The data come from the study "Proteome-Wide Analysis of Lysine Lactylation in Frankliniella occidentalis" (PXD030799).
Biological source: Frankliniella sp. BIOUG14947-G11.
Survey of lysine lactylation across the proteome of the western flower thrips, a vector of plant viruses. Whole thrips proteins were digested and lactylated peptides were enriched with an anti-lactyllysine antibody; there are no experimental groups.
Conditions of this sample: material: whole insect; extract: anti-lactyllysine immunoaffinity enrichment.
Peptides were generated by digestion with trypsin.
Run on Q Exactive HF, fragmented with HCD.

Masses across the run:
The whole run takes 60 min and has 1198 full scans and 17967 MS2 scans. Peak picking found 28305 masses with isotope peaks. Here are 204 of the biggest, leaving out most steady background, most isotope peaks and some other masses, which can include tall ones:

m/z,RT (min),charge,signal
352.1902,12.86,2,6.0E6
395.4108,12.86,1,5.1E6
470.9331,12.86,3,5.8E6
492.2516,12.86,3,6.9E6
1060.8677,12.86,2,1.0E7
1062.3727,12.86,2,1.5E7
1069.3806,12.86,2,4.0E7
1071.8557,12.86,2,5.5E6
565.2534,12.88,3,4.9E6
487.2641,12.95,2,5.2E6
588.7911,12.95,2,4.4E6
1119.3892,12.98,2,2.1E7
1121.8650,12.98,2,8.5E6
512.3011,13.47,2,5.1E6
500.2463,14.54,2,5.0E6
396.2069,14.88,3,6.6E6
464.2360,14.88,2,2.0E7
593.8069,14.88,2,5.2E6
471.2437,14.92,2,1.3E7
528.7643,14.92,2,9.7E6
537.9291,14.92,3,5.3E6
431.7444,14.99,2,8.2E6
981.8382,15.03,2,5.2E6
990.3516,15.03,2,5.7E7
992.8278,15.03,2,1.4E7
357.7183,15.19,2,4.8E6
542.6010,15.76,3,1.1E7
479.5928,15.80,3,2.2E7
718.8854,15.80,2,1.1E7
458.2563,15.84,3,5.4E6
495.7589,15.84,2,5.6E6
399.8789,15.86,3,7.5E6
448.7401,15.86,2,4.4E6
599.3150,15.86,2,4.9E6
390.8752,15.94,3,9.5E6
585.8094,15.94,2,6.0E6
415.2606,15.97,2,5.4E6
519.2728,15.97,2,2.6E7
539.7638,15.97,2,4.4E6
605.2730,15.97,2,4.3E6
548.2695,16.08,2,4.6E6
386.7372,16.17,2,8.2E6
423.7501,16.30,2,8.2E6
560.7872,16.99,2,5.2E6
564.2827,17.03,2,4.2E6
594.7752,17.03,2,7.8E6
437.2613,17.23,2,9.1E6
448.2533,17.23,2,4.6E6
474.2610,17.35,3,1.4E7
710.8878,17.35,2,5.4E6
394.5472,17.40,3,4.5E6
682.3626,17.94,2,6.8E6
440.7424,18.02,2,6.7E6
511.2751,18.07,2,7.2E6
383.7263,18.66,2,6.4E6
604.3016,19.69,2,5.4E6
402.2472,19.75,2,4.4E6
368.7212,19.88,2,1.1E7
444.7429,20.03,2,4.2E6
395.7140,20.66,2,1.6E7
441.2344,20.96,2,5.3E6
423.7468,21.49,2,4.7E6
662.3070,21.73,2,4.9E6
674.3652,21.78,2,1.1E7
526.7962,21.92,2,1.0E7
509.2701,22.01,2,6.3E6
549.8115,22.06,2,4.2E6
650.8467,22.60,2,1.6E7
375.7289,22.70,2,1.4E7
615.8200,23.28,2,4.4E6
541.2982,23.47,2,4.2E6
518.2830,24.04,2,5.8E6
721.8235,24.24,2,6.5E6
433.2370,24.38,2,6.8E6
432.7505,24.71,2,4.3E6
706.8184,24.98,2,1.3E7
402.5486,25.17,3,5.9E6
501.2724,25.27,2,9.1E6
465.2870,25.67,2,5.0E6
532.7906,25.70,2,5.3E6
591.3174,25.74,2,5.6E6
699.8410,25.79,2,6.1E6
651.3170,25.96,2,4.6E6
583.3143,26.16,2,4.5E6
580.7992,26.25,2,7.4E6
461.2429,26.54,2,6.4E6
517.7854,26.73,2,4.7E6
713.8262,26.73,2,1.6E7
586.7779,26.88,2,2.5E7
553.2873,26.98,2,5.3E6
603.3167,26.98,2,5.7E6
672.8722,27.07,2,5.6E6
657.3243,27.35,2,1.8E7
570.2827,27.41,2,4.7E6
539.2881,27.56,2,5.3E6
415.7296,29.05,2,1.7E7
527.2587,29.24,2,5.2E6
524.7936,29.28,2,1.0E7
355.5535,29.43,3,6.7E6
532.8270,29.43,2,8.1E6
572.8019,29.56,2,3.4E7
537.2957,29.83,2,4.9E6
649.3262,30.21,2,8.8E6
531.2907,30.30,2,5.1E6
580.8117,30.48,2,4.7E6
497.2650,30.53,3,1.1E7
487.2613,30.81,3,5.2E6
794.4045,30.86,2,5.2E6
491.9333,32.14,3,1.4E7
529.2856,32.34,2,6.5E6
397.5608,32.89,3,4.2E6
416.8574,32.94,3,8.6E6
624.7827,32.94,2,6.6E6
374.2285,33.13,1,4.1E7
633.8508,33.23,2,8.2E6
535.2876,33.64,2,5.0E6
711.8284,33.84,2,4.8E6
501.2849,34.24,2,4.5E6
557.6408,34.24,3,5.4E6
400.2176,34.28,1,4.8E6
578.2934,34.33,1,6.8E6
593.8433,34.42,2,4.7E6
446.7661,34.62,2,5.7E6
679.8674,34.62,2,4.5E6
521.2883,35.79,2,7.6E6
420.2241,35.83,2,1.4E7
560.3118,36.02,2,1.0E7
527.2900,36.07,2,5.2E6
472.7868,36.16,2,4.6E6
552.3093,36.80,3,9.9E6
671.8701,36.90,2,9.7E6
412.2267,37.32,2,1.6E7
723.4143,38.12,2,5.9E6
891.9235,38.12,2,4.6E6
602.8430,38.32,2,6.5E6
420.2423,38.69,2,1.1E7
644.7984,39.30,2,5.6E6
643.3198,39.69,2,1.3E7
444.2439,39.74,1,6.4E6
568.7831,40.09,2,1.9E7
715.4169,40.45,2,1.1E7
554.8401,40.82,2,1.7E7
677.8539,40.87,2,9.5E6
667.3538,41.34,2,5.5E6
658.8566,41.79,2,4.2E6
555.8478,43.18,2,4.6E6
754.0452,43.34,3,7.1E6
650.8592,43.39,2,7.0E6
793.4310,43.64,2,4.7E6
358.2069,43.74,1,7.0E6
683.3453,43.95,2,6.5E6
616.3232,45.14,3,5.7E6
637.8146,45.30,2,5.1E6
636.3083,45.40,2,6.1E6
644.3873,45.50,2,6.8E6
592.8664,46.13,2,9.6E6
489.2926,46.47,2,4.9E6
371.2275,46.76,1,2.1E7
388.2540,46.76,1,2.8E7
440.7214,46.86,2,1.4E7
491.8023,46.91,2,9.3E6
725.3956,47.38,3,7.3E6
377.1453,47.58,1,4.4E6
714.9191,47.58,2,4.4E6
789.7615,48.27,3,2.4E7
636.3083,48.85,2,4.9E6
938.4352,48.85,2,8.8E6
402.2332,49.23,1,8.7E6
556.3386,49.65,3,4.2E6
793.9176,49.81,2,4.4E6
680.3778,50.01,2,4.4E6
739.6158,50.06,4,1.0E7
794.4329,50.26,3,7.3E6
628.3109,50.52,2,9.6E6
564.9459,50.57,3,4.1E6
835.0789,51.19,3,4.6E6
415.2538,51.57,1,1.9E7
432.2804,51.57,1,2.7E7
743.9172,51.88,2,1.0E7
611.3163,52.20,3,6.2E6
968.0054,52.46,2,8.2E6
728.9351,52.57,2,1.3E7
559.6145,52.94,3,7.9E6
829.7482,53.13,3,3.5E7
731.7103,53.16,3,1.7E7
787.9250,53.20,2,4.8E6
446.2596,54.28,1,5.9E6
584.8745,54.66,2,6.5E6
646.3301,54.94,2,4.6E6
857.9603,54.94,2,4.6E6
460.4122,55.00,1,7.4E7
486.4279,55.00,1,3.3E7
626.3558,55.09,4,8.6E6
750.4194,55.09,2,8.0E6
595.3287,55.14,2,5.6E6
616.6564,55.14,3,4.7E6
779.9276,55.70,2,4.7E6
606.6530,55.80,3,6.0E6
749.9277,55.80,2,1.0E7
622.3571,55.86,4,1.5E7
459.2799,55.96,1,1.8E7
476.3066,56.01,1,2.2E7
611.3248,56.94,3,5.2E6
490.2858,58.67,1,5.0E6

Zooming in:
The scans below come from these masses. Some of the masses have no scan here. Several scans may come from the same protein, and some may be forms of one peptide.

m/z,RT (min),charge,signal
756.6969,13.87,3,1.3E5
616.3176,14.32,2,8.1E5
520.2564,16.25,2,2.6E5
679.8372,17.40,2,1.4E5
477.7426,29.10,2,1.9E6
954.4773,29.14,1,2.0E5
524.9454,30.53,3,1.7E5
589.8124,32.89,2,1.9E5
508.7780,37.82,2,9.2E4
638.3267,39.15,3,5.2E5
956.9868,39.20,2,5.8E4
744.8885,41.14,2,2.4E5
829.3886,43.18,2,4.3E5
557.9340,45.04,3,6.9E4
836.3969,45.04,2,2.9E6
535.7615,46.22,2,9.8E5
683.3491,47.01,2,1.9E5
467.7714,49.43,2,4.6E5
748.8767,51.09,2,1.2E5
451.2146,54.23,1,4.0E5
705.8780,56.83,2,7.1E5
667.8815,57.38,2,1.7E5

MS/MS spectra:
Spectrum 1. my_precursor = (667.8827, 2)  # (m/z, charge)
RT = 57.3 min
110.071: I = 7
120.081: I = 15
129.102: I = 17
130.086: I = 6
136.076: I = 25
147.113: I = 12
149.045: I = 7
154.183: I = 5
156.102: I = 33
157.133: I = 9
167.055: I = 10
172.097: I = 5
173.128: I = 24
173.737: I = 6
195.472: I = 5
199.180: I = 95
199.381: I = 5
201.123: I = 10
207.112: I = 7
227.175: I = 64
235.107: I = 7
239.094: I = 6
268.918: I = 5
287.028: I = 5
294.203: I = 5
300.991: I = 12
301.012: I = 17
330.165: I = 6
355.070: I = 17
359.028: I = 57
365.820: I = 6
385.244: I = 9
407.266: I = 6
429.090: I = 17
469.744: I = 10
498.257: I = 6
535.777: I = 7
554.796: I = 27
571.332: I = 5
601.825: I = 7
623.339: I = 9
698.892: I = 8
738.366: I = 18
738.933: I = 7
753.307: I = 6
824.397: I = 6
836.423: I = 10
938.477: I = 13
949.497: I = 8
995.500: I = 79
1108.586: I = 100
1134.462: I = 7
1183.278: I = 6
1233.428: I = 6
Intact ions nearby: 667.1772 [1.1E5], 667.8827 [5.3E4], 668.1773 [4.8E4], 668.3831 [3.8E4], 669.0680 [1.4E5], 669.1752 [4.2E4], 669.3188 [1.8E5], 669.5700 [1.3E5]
Peak identities: y1 at 147.11, y3 at 407.27, y5 at 623.34, y6 at 738.37, y7 at 938.48, y7^2 at 469.74, y8 at 995.50, y8^2 at 498.26, y9 at 1108.59, y9^2 at 554.80, b2 at 227.18, y1-H2O at 129.10, y1-NH3 at 130.09, a2 at 199.18, SF-CO internal at 207.11, SF internal at 235.11, F immonium at 120.08
Assignment: LILGK[Lactyl]DESFLK
Confidence: very likely
Other contenders: none

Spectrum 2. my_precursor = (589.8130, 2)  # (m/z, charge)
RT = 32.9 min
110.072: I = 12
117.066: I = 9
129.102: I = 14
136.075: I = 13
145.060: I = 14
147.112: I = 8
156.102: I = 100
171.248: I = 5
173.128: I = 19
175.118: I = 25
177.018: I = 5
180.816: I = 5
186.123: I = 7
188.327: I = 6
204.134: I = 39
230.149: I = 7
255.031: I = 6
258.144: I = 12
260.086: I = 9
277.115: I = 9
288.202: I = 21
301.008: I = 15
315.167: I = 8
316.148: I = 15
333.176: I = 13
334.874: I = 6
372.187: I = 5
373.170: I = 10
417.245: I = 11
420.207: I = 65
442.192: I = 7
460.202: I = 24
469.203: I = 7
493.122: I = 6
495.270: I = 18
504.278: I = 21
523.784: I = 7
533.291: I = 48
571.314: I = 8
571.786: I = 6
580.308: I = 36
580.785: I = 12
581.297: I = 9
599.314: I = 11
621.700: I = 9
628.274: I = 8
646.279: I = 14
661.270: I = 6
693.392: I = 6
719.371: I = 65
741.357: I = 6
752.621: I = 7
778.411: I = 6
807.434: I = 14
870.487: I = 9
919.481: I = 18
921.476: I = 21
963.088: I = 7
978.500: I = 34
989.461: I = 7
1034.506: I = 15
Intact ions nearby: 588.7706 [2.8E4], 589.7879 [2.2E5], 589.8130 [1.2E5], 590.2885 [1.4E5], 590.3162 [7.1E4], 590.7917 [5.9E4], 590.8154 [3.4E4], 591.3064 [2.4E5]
Peak identities: y1 at 175.12, y2 at 288.20, y3 at 417.25, y4 at 580.31, y5 at 693.39, y6 at 807.43, y7 at 921.48, y8 at 978.50, b2 at 258.14, b3 at 372.19, b5 at 599.31, b4-NH3 at 469.20, a1 at 173.13, a2 at 230.15, precursor-NH3^2 at 581.30, Y immonium at 136.08
Assignment: K[Lactyl]GNNIYEIR
Confidence: very likely
Other contenders: none

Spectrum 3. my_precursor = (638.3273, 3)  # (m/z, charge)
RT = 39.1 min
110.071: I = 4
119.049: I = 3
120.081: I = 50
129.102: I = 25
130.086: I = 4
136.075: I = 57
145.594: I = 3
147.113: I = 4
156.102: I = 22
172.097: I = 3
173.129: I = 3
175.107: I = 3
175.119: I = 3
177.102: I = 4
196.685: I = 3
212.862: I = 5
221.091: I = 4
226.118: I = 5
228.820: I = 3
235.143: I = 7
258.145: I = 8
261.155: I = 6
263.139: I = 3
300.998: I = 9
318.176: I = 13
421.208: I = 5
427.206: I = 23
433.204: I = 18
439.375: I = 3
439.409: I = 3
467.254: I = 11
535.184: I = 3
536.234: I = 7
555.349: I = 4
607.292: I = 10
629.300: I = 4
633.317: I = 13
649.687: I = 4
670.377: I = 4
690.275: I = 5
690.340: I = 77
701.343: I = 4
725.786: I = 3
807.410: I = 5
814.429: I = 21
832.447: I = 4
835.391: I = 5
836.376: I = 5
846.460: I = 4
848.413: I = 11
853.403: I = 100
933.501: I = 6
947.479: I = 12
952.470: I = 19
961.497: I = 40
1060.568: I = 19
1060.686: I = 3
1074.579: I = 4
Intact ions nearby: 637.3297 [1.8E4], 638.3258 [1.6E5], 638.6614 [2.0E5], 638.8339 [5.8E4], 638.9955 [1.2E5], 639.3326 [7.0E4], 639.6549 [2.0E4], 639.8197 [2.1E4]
Peak identities: y1 at 147.11, y2 at 261.16, y3 at 318.18, y4 at 433.20, y5 at 633.32, y6 at 690.34, y7 at 853.40, y7^2 at 427.21, y8 at 952.47, b5 at 555.35, b6 at 670.38, b8 at 814.43, b9 at 961.50, b10 at 1060.57, y1-H2O at 129.10, y1-NH3 at 130.09, y7-H2O at 835.39, y7-NH3 at 836.38, a9 at 933.50, YG internal at 221.09, VY-CO internal at 235.14, KE internal at 258.15, VY internal at 263.14, YGK[Lactyl] internal at 421.21, YGK[Lactyl]D internal at 536.23, F immonium at 120.08, Y immonium at 136.08
Assignment: IKEAIDSGFVYGK[Lactyl]DGNK
Confidence: very likely
Other contenders: none

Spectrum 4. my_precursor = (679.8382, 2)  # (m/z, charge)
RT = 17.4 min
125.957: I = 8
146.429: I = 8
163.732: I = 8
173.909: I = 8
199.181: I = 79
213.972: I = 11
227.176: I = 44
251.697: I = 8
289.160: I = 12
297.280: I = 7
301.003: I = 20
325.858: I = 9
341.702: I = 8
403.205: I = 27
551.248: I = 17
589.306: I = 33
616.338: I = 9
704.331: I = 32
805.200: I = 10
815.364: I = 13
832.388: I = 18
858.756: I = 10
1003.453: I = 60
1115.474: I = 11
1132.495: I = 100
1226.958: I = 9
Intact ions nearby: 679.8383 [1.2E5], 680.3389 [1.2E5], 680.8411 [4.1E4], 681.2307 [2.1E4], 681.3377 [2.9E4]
Peak identities: y2 at 289.16, y3 at 403.21, y5 at 589.31, y6 at 704.33, y7 at 832.39, y9 at 1003.45, y10 at 1132.50, b2 at 227.18, y7-NH3 at 815.36, y10-NH3 at 1115.47, a2 at 199.18
Assignment: IIEGNQDSVNNR
Confidence: near certain
Other contenders: none

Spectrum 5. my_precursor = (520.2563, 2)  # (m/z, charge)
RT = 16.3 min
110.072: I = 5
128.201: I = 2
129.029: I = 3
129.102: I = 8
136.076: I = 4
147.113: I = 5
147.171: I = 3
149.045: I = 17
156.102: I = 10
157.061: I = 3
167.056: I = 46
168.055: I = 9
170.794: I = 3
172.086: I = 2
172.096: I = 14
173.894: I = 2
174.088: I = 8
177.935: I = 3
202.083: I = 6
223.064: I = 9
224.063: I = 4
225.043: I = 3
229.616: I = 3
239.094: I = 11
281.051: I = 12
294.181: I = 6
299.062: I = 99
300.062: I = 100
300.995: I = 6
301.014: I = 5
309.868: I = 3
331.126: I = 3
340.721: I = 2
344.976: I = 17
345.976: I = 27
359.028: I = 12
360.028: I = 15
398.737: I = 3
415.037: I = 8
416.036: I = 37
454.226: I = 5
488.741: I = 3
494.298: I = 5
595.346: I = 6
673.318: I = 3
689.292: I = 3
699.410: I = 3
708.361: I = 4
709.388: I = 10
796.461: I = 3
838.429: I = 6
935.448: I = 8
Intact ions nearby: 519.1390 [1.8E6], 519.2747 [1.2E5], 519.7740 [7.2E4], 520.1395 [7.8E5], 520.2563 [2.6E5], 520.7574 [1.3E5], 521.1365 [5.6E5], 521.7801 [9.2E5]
Peak identities: y1 at 147.11, y2 at 294.18, y3 at 494.30, y4 at 595.35, y5 at 709.39, y6 at 838.43, b2 at 202.08, b3 at 331.13, y1-H2O at 129.10, y7-H2O^2 at 454.23, a2 at 174.09
Assignment: NSENTK[Lactyl]FK
Confidence: toss-up
Other contenders: none

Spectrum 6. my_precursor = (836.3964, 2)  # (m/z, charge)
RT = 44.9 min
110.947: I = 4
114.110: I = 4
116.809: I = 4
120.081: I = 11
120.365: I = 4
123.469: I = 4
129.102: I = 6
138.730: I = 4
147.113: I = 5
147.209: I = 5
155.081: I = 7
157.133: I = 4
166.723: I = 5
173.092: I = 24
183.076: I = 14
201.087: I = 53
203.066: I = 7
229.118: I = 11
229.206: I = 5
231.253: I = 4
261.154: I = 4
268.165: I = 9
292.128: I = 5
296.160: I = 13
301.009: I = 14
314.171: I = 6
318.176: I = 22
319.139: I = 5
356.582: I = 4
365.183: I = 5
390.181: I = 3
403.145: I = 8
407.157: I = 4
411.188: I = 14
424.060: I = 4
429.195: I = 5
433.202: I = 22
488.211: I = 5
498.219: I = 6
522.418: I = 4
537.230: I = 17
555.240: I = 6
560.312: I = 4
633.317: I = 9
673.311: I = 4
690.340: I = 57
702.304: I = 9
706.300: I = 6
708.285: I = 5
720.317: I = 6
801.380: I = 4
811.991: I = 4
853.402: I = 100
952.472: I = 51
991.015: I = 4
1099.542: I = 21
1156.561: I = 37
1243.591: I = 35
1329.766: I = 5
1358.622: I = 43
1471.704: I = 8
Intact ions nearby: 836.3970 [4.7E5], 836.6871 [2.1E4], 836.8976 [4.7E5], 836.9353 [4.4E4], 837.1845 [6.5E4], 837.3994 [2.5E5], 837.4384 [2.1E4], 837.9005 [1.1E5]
Against scan 3, this peptide measures about 241.18 Da lighter. The peaks in common include that scan's y1, y2, y3, y4, y5, y6, y7 and y8. Shifted by that mass: scan 3's b5 to 314.17 (b3 here), b6 to 429.20 (b4 here), b9 to 720.32 (b7 here).
Peak identities: y1 at 147.11, y2 at 261.15, y3 at 318.18, y4 at 433.20, y5 at 633.32, y6 at 690.34, y7 at 853.40, y8 at 952.47, y9 at 1099.54, y10 at 1156.56, y11 at 1243.59, y12 at 1358.62, y13 at 1471.70, b2 at 201.09, b3 at 314.17, b4 at 429.20, b7 at 720.32, y1-H2O at 129.10, y6-NH3 at 673.31, b2-H2O at 183.08, b3-H2O at 296.16, b4-H2O at 411.19, b5-H2O at 498.22, b6-H2O at 555.24, b7-H2O at 702.30, b8-H2O at 801.38, a2 at 173.09, DS internal at 203.07, ID internal at 229.12, SGF internal at 292.13, DSGF internal at 407.16, F immonium at 120.08
Assignment: EAIDSGFVYGK[Lactyl]DGNK
Confidence: very likely
Other contenders: none

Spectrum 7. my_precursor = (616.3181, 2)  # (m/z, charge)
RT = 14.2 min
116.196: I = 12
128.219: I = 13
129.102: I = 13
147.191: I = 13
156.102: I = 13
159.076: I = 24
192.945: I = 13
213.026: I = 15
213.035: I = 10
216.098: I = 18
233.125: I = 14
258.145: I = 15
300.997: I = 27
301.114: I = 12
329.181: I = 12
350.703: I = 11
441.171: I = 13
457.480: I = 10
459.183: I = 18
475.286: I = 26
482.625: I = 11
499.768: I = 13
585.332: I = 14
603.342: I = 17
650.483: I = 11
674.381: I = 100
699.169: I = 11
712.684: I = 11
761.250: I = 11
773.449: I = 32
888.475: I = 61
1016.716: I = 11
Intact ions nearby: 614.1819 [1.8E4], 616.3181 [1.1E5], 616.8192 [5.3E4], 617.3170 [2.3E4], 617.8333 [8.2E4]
Peak identities: y3 at 475.29, y4 at 603.34, y5 at 674.38, y6 at 773.45, y7 at 888.48, b2 at 159.08, b3 at 216.10, b5 at 459.18, y1-H2O at 129.10, y2-NH3 at 258.15, y4-H2O at 585.33, y5-NH3^2 at 329.18, y8-H2O^2 at 499.77, b5-H2O at 441.17, GQD internal at 301.11
Assignment: TGGQDVAQK[Lactyl]QK
Confidence: likely
Other contenders: TGGQDVAQKQK[Lactyl] [long shot]

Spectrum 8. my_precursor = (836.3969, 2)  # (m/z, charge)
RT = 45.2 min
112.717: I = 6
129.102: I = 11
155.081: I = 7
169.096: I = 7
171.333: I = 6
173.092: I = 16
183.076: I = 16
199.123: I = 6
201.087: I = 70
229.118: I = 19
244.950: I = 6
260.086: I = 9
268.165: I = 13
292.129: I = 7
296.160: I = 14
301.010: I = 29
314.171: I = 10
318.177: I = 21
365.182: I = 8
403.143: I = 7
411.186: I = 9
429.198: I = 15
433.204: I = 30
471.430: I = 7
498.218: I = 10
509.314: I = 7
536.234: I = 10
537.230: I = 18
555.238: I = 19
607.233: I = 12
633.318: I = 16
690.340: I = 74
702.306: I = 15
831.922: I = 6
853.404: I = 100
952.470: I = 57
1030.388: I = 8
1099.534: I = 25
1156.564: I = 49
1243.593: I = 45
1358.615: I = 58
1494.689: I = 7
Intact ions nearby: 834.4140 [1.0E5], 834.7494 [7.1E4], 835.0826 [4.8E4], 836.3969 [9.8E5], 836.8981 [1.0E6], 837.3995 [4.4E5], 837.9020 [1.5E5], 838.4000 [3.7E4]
Same precursor as scan 6 and at about the same time. Shared peaks include that scan's y5, y6, y7, y8, y9, y10, y11 and y12.
Peak identities: y3 at 318.18, y4 at 433.20, y5 at 633.32, y6 at 690.34, y7 at 853.40, y8 at 952.47, y9 at 1099.53, y10 at 1156.56, y11 at 1243.59, y12 at 1358.62, b2 at 201.09, b3 at 314.17, b4 at 429.20, y1-H2O at 129.10, b2-H2O at 183.08, b3-H2O at 296.16, b4-H2O at 411.19, b5-H2O at 498.22, b6-H2O at 555.24, b7-H2O at 702.31, a2 at 173.09, ID internal at 229.12, DSG internal at 260.09, SGF internal at 292.13, YGK[Lactyl]D internal at 536.23
Assignment: EAIDSGFVYGK[Lactyl]DGNK
Confidence: very likely
Other contenders: none

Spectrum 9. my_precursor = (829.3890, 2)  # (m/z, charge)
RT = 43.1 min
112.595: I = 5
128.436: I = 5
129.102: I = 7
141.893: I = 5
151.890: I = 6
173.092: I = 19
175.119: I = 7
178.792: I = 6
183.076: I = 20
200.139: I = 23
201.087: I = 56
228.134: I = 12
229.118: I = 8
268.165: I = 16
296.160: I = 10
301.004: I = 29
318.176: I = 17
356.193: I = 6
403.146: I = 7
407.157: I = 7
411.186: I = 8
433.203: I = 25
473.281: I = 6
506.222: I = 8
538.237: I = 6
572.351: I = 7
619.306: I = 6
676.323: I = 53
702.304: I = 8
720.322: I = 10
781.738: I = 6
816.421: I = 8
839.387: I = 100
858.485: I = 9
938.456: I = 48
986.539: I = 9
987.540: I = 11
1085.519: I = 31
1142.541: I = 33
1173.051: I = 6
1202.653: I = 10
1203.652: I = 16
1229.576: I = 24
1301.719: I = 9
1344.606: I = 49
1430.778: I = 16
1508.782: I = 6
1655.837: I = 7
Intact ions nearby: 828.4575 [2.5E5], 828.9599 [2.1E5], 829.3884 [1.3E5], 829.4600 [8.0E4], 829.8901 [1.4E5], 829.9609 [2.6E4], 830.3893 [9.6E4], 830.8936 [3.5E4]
Against scan 6, this peptide measures about 14.01 Da lighter. Recurring here: scan 6's b2, b7, y3 and y4. Shifted by that mass: scan 6's y5 to 619.31, y6 to 676.32, y7 to 839.39, y8 to 938.46, y9 to 1085.52.
Peak identities: y3 at 318.18, y4 at 433.20, y5 at 619.31, y6 at 676.32, y7 at 839.39, y8 at 938.46, y9 at 1085.52, y10 at 1142.54, y11 at 1229.58, y12 at 1344.61, b2 at 201.09, b7 at 720.32, y1-H2O at 129.10, b2-H2O at 183.08, b3-H2O at 296.16, b4-H2O at 411.19, b7-H2O at 702.30, a2 at 173.09, ID internal at 229.12, DSGF internal at 407.16
Assignment: EAIDSGFVYGK[Carboxymethyl]DGNK
Confidence: likely
Other contenders: none

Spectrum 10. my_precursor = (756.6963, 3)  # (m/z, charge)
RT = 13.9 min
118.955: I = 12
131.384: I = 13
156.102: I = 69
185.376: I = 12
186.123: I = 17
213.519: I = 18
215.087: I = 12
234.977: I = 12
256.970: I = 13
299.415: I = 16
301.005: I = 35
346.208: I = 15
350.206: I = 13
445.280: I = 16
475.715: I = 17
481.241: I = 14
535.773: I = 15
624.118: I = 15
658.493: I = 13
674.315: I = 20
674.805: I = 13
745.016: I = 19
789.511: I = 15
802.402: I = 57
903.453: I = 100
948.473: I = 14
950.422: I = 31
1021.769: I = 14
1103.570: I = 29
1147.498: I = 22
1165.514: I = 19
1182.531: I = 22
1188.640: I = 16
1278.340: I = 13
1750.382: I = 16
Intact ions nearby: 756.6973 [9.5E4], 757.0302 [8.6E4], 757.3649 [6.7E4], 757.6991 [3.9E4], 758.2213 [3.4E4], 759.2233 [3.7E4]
Peak identities: y3 at 346.21, y4 at 445.28, y8 at 802.40, y9 at 903.45, y10 at 1103.57, b8 at 950.42, b8^2 at 475.72, b10 at 1165.51, b10-H2O at 1147.50, b11-H2O^2 at 674.32, b11-NH3^2 at 674.81, a2 at 186.12
Assignment: NVHHGNYQNTK[Lactyl]TGGQDVAQK
Confidence: toss-up
Other contenders: none

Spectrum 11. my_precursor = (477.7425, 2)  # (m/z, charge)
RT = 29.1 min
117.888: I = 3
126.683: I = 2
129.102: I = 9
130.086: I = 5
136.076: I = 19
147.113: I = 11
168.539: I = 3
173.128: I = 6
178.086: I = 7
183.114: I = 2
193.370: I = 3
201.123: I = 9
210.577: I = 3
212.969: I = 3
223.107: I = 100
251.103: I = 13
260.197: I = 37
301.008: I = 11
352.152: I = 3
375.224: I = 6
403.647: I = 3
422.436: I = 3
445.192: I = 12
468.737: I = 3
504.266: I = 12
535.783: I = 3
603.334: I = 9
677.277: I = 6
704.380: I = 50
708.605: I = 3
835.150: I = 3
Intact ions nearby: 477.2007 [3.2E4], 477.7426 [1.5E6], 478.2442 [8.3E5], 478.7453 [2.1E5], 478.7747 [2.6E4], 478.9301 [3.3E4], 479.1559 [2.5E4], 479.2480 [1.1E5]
Peak identities: y1 at 147.11, y2 at 260.20, y3 at 375.22, y4 at 504.27, y5 at 603.33, y6 at 704.38, b2 at 251.10, b3 at 352.15, y1-H2O at 129.10, y1-NH3 at 130.09, b6-H2O at 677.28, a2 at 223.11, precursor-H2O^2 at 468.74, TV-CO internal at 173.13, TV-H2O internal at 183.11, TV internal at 201.12, TVED internal at 445.19, Y immonium at 136.08
Assignment: SYTVEDIK
Confidence: near certain
Other contenders: none

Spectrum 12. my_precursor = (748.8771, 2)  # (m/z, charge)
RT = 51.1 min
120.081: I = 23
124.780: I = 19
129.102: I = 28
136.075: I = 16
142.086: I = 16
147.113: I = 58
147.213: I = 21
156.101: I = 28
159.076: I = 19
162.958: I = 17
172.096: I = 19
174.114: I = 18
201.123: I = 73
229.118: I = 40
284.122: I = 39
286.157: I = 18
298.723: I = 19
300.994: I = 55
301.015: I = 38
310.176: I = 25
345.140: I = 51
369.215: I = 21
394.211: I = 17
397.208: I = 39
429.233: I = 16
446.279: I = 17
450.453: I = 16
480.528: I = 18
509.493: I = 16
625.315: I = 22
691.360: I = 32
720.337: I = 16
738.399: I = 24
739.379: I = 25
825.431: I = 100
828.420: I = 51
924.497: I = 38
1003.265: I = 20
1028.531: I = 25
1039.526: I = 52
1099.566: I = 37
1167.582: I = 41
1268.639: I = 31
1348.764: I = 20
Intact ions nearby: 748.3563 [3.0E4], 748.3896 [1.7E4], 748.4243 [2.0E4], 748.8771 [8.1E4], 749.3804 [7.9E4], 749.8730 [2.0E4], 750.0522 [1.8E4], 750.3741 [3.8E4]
Peak identities: y1 at 147.11, y2 at 310.18, y4 at 625.32, y5 at 738.40, y6 at 825.43, y7 at 924.50, y8 at 1039.53, y10 at 1167.58, y11 at 1268.64, y12^2 at 691.36, b2 at 229.12, y1-H2O at 129.10, a2 at 201.12, TG internal at 159.08, TGAD internal at 345.14, LDK[Lactyl] internal at 429.23, Y immonium at 136.08
Assignment: DITGADVSLDK[Lactyl]YK
Confidence: very likely
Other contenders: none

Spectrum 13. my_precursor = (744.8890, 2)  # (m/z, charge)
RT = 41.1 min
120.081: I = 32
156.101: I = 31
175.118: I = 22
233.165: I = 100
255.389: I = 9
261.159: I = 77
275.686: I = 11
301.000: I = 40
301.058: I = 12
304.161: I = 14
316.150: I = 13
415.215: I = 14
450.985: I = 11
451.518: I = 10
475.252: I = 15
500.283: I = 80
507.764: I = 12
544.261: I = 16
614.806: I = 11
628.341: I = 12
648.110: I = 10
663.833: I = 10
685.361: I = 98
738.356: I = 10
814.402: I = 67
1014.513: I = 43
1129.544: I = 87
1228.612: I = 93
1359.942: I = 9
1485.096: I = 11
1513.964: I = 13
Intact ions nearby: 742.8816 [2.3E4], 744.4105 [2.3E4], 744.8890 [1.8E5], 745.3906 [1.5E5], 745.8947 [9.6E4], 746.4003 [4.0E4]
Peak identities: y1 at 175.12, y2 at 304.16, y4 at 500.28, y5 at 628.34, y6 at 685.36, y7 at 814.40, y8 at 1014.51, y8^2 at 507.76, y9 at 1129.54, y10 at 1228.61, y10^2 at 614.81, b2 at 261.16, b4 at 475.25, a2 at 233.17, DK[Lactyl] internal at 316.15, VDK[Lactyl] internal at 415.22, VDK[Lactyl]E internal at 544.26, F immonium at 120.08
Assignment: FIVDK[Lactyl]EGQPVER
Confidence: very likely
Other contenders: none

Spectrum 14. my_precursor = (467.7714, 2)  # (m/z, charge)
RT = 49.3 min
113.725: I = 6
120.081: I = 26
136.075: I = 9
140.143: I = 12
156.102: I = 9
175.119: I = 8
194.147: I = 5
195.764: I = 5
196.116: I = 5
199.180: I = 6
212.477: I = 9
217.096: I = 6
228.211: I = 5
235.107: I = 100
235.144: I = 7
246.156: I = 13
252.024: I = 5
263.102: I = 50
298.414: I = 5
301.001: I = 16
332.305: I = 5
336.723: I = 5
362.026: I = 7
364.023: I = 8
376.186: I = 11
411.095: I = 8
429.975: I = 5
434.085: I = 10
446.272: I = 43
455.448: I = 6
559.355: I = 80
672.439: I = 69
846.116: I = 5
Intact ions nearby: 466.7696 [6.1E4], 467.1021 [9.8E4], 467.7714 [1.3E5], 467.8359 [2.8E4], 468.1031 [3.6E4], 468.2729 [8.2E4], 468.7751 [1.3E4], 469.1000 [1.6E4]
Peak identities: y1 at 175.12, y2 at 246.16, y3 at 446.27, y4 at 559.36, y5 at 672.44, y5^2 at 336.72, b2 at 263.10, b3 at 376.19, a2 at 235.11, F immonium at 120.08
Assignment: DFLLK[Lactyl]AR
Confidence: very likely
Other contenders: none

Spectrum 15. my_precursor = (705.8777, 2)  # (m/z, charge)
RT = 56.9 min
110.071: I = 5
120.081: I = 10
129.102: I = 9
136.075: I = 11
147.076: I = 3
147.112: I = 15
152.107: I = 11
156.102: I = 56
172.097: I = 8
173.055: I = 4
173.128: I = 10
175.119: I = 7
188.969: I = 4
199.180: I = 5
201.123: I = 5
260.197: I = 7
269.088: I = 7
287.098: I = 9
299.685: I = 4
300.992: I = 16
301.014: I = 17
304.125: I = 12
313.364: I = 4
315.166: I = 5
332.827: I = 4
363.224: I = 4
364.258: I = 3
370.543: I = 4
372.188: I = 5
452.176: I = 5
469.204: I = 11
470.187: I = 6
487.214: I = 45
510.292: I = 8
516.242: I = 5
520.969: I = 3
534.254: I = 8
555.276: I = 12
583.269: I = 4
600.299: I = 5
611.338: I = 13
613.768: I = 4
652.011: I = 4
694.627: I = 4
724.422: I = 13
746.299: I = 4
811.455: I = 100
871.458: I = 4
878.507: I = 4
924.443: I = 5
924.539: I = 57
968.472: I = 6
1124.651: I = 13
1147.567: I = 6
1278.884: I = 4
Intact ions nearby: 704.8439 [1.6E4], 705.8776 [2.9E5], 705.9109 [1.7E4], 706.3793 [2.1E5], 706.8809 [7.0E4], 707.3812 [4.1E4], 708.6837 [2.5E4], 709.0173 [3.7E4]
Peak identities: y1 at 147.11, y2 at 260.20, y4 at 510.29, y5 at 611.34, y6 at 724.42, y7 at 811.46, y8 at 924.54, y9 at 1124.65, b2 at 173.06, b3 at 287.10, b4 at 487.21, b5 at 600.30, y1-H2O at 129.10, b3-H2O at 269.09, b4-H2O at 469.20, b4-NH3 at 470.19, b5-NH3 at 583.27, IS-CO internal at 173.13, IS internal at 201.12, NK[Lactyl] internal at 315.17, GNK[Lactyl] internal at 372.19, Y immonium at 136.08
Assignment: DGNK[Lactyl]ISITSYIK
Confidence: very likely
Other contenders: none

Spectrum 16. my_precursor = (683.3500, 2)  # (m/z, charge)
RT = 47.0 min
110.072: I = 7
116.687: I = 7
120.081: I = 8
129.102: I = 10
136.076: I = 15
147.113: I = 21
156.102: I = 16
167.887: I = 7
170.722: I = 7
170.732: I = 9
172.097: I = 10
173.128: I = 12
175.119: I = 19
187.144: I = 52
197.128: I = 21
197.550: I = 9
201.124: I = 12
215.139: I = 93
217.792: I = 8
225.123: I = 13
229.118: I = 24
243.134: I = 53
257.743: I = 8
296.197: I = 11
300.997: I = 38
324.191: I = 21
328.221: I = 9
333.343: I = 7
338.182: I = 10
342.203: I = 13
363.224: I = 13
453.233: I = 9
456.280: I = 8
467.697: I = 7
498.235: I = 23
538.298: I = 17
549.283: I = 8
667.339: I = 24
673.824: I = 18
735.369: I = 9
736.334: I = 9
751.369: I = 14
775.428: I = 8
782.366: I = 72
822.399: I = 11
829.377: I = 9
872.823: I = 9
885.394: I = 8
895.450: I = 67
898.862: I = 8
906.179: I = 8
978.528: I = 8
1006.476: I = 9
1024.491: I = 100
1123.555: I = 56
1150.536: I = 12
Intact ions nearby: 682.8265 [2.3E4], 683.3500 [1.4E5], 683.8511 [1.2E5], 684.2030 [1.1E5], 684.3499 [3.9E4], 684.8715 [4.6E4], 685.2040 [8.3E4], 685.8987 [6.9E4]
Peak identities: y1 at 175.12, y2 at 338.18, y3 at 538.30, y4 at 667.34, y5 at 782.37, y6 at 895.45, y7 at 1024.49, y8 at 1123.56, b2 at 243.13, b3 at 342.20, y7-H2O at 1006.48, b2-H2O at 225.12, b3-H2O at 324.19, b4-H2O at 453.23, a2 at 215.14, VE-CO internal at 201.12, VE internal at 229.12, Y immonium at 136.08
Assignment: ELVELDEK[Lactyl]YR
Confidence: very likely
Other contenders: none

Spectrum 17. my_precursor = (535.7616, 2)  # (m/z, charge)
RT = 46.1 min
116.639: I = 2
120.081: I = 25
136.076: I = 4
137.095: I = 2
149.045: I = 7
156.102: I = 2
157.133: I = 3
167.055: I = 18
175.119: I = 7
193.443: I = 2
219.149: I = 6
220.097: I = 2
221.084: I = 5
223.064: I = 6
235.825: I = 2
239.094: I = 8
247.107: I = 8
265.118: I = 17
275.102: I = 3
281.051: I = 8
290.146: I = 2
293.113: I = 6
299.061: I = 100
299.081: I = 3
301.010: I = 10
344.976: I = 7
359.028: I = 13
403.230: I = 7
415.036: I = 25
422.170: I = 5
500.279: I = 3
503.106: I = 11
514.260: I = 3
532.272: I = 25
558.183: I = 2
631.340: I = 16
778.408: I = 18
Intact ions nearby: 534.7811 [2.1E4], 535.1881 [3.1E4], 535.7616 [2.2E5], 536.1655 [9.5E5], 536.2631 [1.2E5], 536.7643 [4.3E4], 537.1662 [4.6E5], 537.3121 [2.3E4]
Peak identities: y1 at 175.12, y2 at 290.15, y3 at 403.23, y4 at 532.27, y5 at 631.34, y6 at 778.41, b2 at 293.11, y4-H2O at 514.26, b2-H2O at 275.10, b3-H2O at 422.17, a2 at 265.12, F immonium at 120.08, Y immonium at 136.08
Assignment: EYFVELDR
Confidence: near certain
Other contenders: none

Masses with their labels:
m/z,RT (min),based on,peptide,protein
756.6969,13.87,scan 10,NVHHGNYQNTK[Lactyl]TGGQDVAQK (only a guess),"Hexamerin (A0AAE1HGS4), if the peptide is right"
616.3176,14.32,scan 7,TGGQDVAQK[Lactyl]QK (site uncertain),Hexamerin (A0AAE1HGS4)
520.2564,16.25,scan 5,NSENTK[Lactyl]FK (only a guess),"Large ribosomal subunit protein eL38 (A0A6J1SHH0), if the peptide is right"
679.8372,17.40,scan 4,IIEGNQDSVNNR,Hexamerin (A0AAE1HGS4)
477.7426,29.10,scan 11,SYTVEDIK,Hexamerin (A0AAE1HGS4)
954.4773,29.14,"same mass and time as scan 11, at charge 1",SYTVEDIK,Hexamerin (A0AAE1HGS4)
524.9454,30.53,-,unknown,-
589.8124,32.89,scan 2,K[Lactyl]GNNIYEIR,Protein NipSnap (A0A6J1S7V7)
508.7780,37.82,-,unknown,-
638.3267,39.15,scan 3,IKEAIDSGFVYGK[Lactyl]DGNK,Hexamerin (A0AAE1HGS4)
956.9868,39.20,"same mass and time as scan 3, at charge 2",IKEAIDSGFVYGK[Lactyl]DGNK,Hexamerin (A0AAE1HGS4)
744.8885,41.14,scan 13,FIVDK[Lactyl]EGQPVER,Glutathione peroxidase (A0A6J1T4F1)
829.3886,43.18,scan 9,EAIDSGFVYGK[Carboxymethyl]DGNK (uncertain),"Hexamerin (A0AAE1HGS4), if the peptide is right"
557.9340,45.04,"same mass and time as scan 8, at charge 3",EAIDSGFVYGK[Lactyl]DGNK,Hexamerin (A0AAE1HGS4)
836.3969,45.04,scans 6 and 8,EAIDSGFVYGK[Lactyl]DGNK,Hexamerin (A0AAE1HGS4)
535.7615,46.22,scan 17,EYFVELDR,Hexamerin (A0AAE1HGS4)
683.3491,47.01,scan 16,ELVELDEK[Lactyl]YR,Glutathione peroxidase (A0A6J1T4F1)
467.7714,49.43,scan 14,DFLLK[Lactyl]AR,Large ribosomal subunit protein eL38 (A0A6J1SHH0)
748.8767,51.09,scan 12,DITGADVSLDK[Lactyl]YK,Glutathione peroxidase (A0A6J1T4F1)
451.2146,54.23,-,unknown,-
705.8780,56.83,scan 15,DGNK[Lactyl]ISITSYIK,Hexamerin (A0AAE1HGS4)
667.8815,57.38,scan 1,LILGK[Lactyl]DESFLK,Protein NipSnap (A0A6J1S7V7)

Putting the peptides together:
- Scans 1 and 2: 2 peptides of Protein NipSnap (LOC113205748, A0A6J1S7V7, Frankliniella occidentalis). These scans cover residues 136-146 and 176-184 of its 280 residues.
- Scans 3, 4, 6, 7, 8, 11, 15 and 17: 7 peptides of Hexamerin (KUF71_010212, A0AAE1HGS4, Frankliniella fusca). These scans cover residues 125-135, 406-413, 419-443, 451-462 and 638-645 of its 829 residues. Scans 9 and 10 may belong here too.
- Scans 12, 13 and 16: 3 peptides of Glutathione peroxidase (LOC113213090, A0A6J1T4F1, Frankliniella occidentalis). These scans cover residues 54-66, 88-97 and 172-183 of its 201 residues.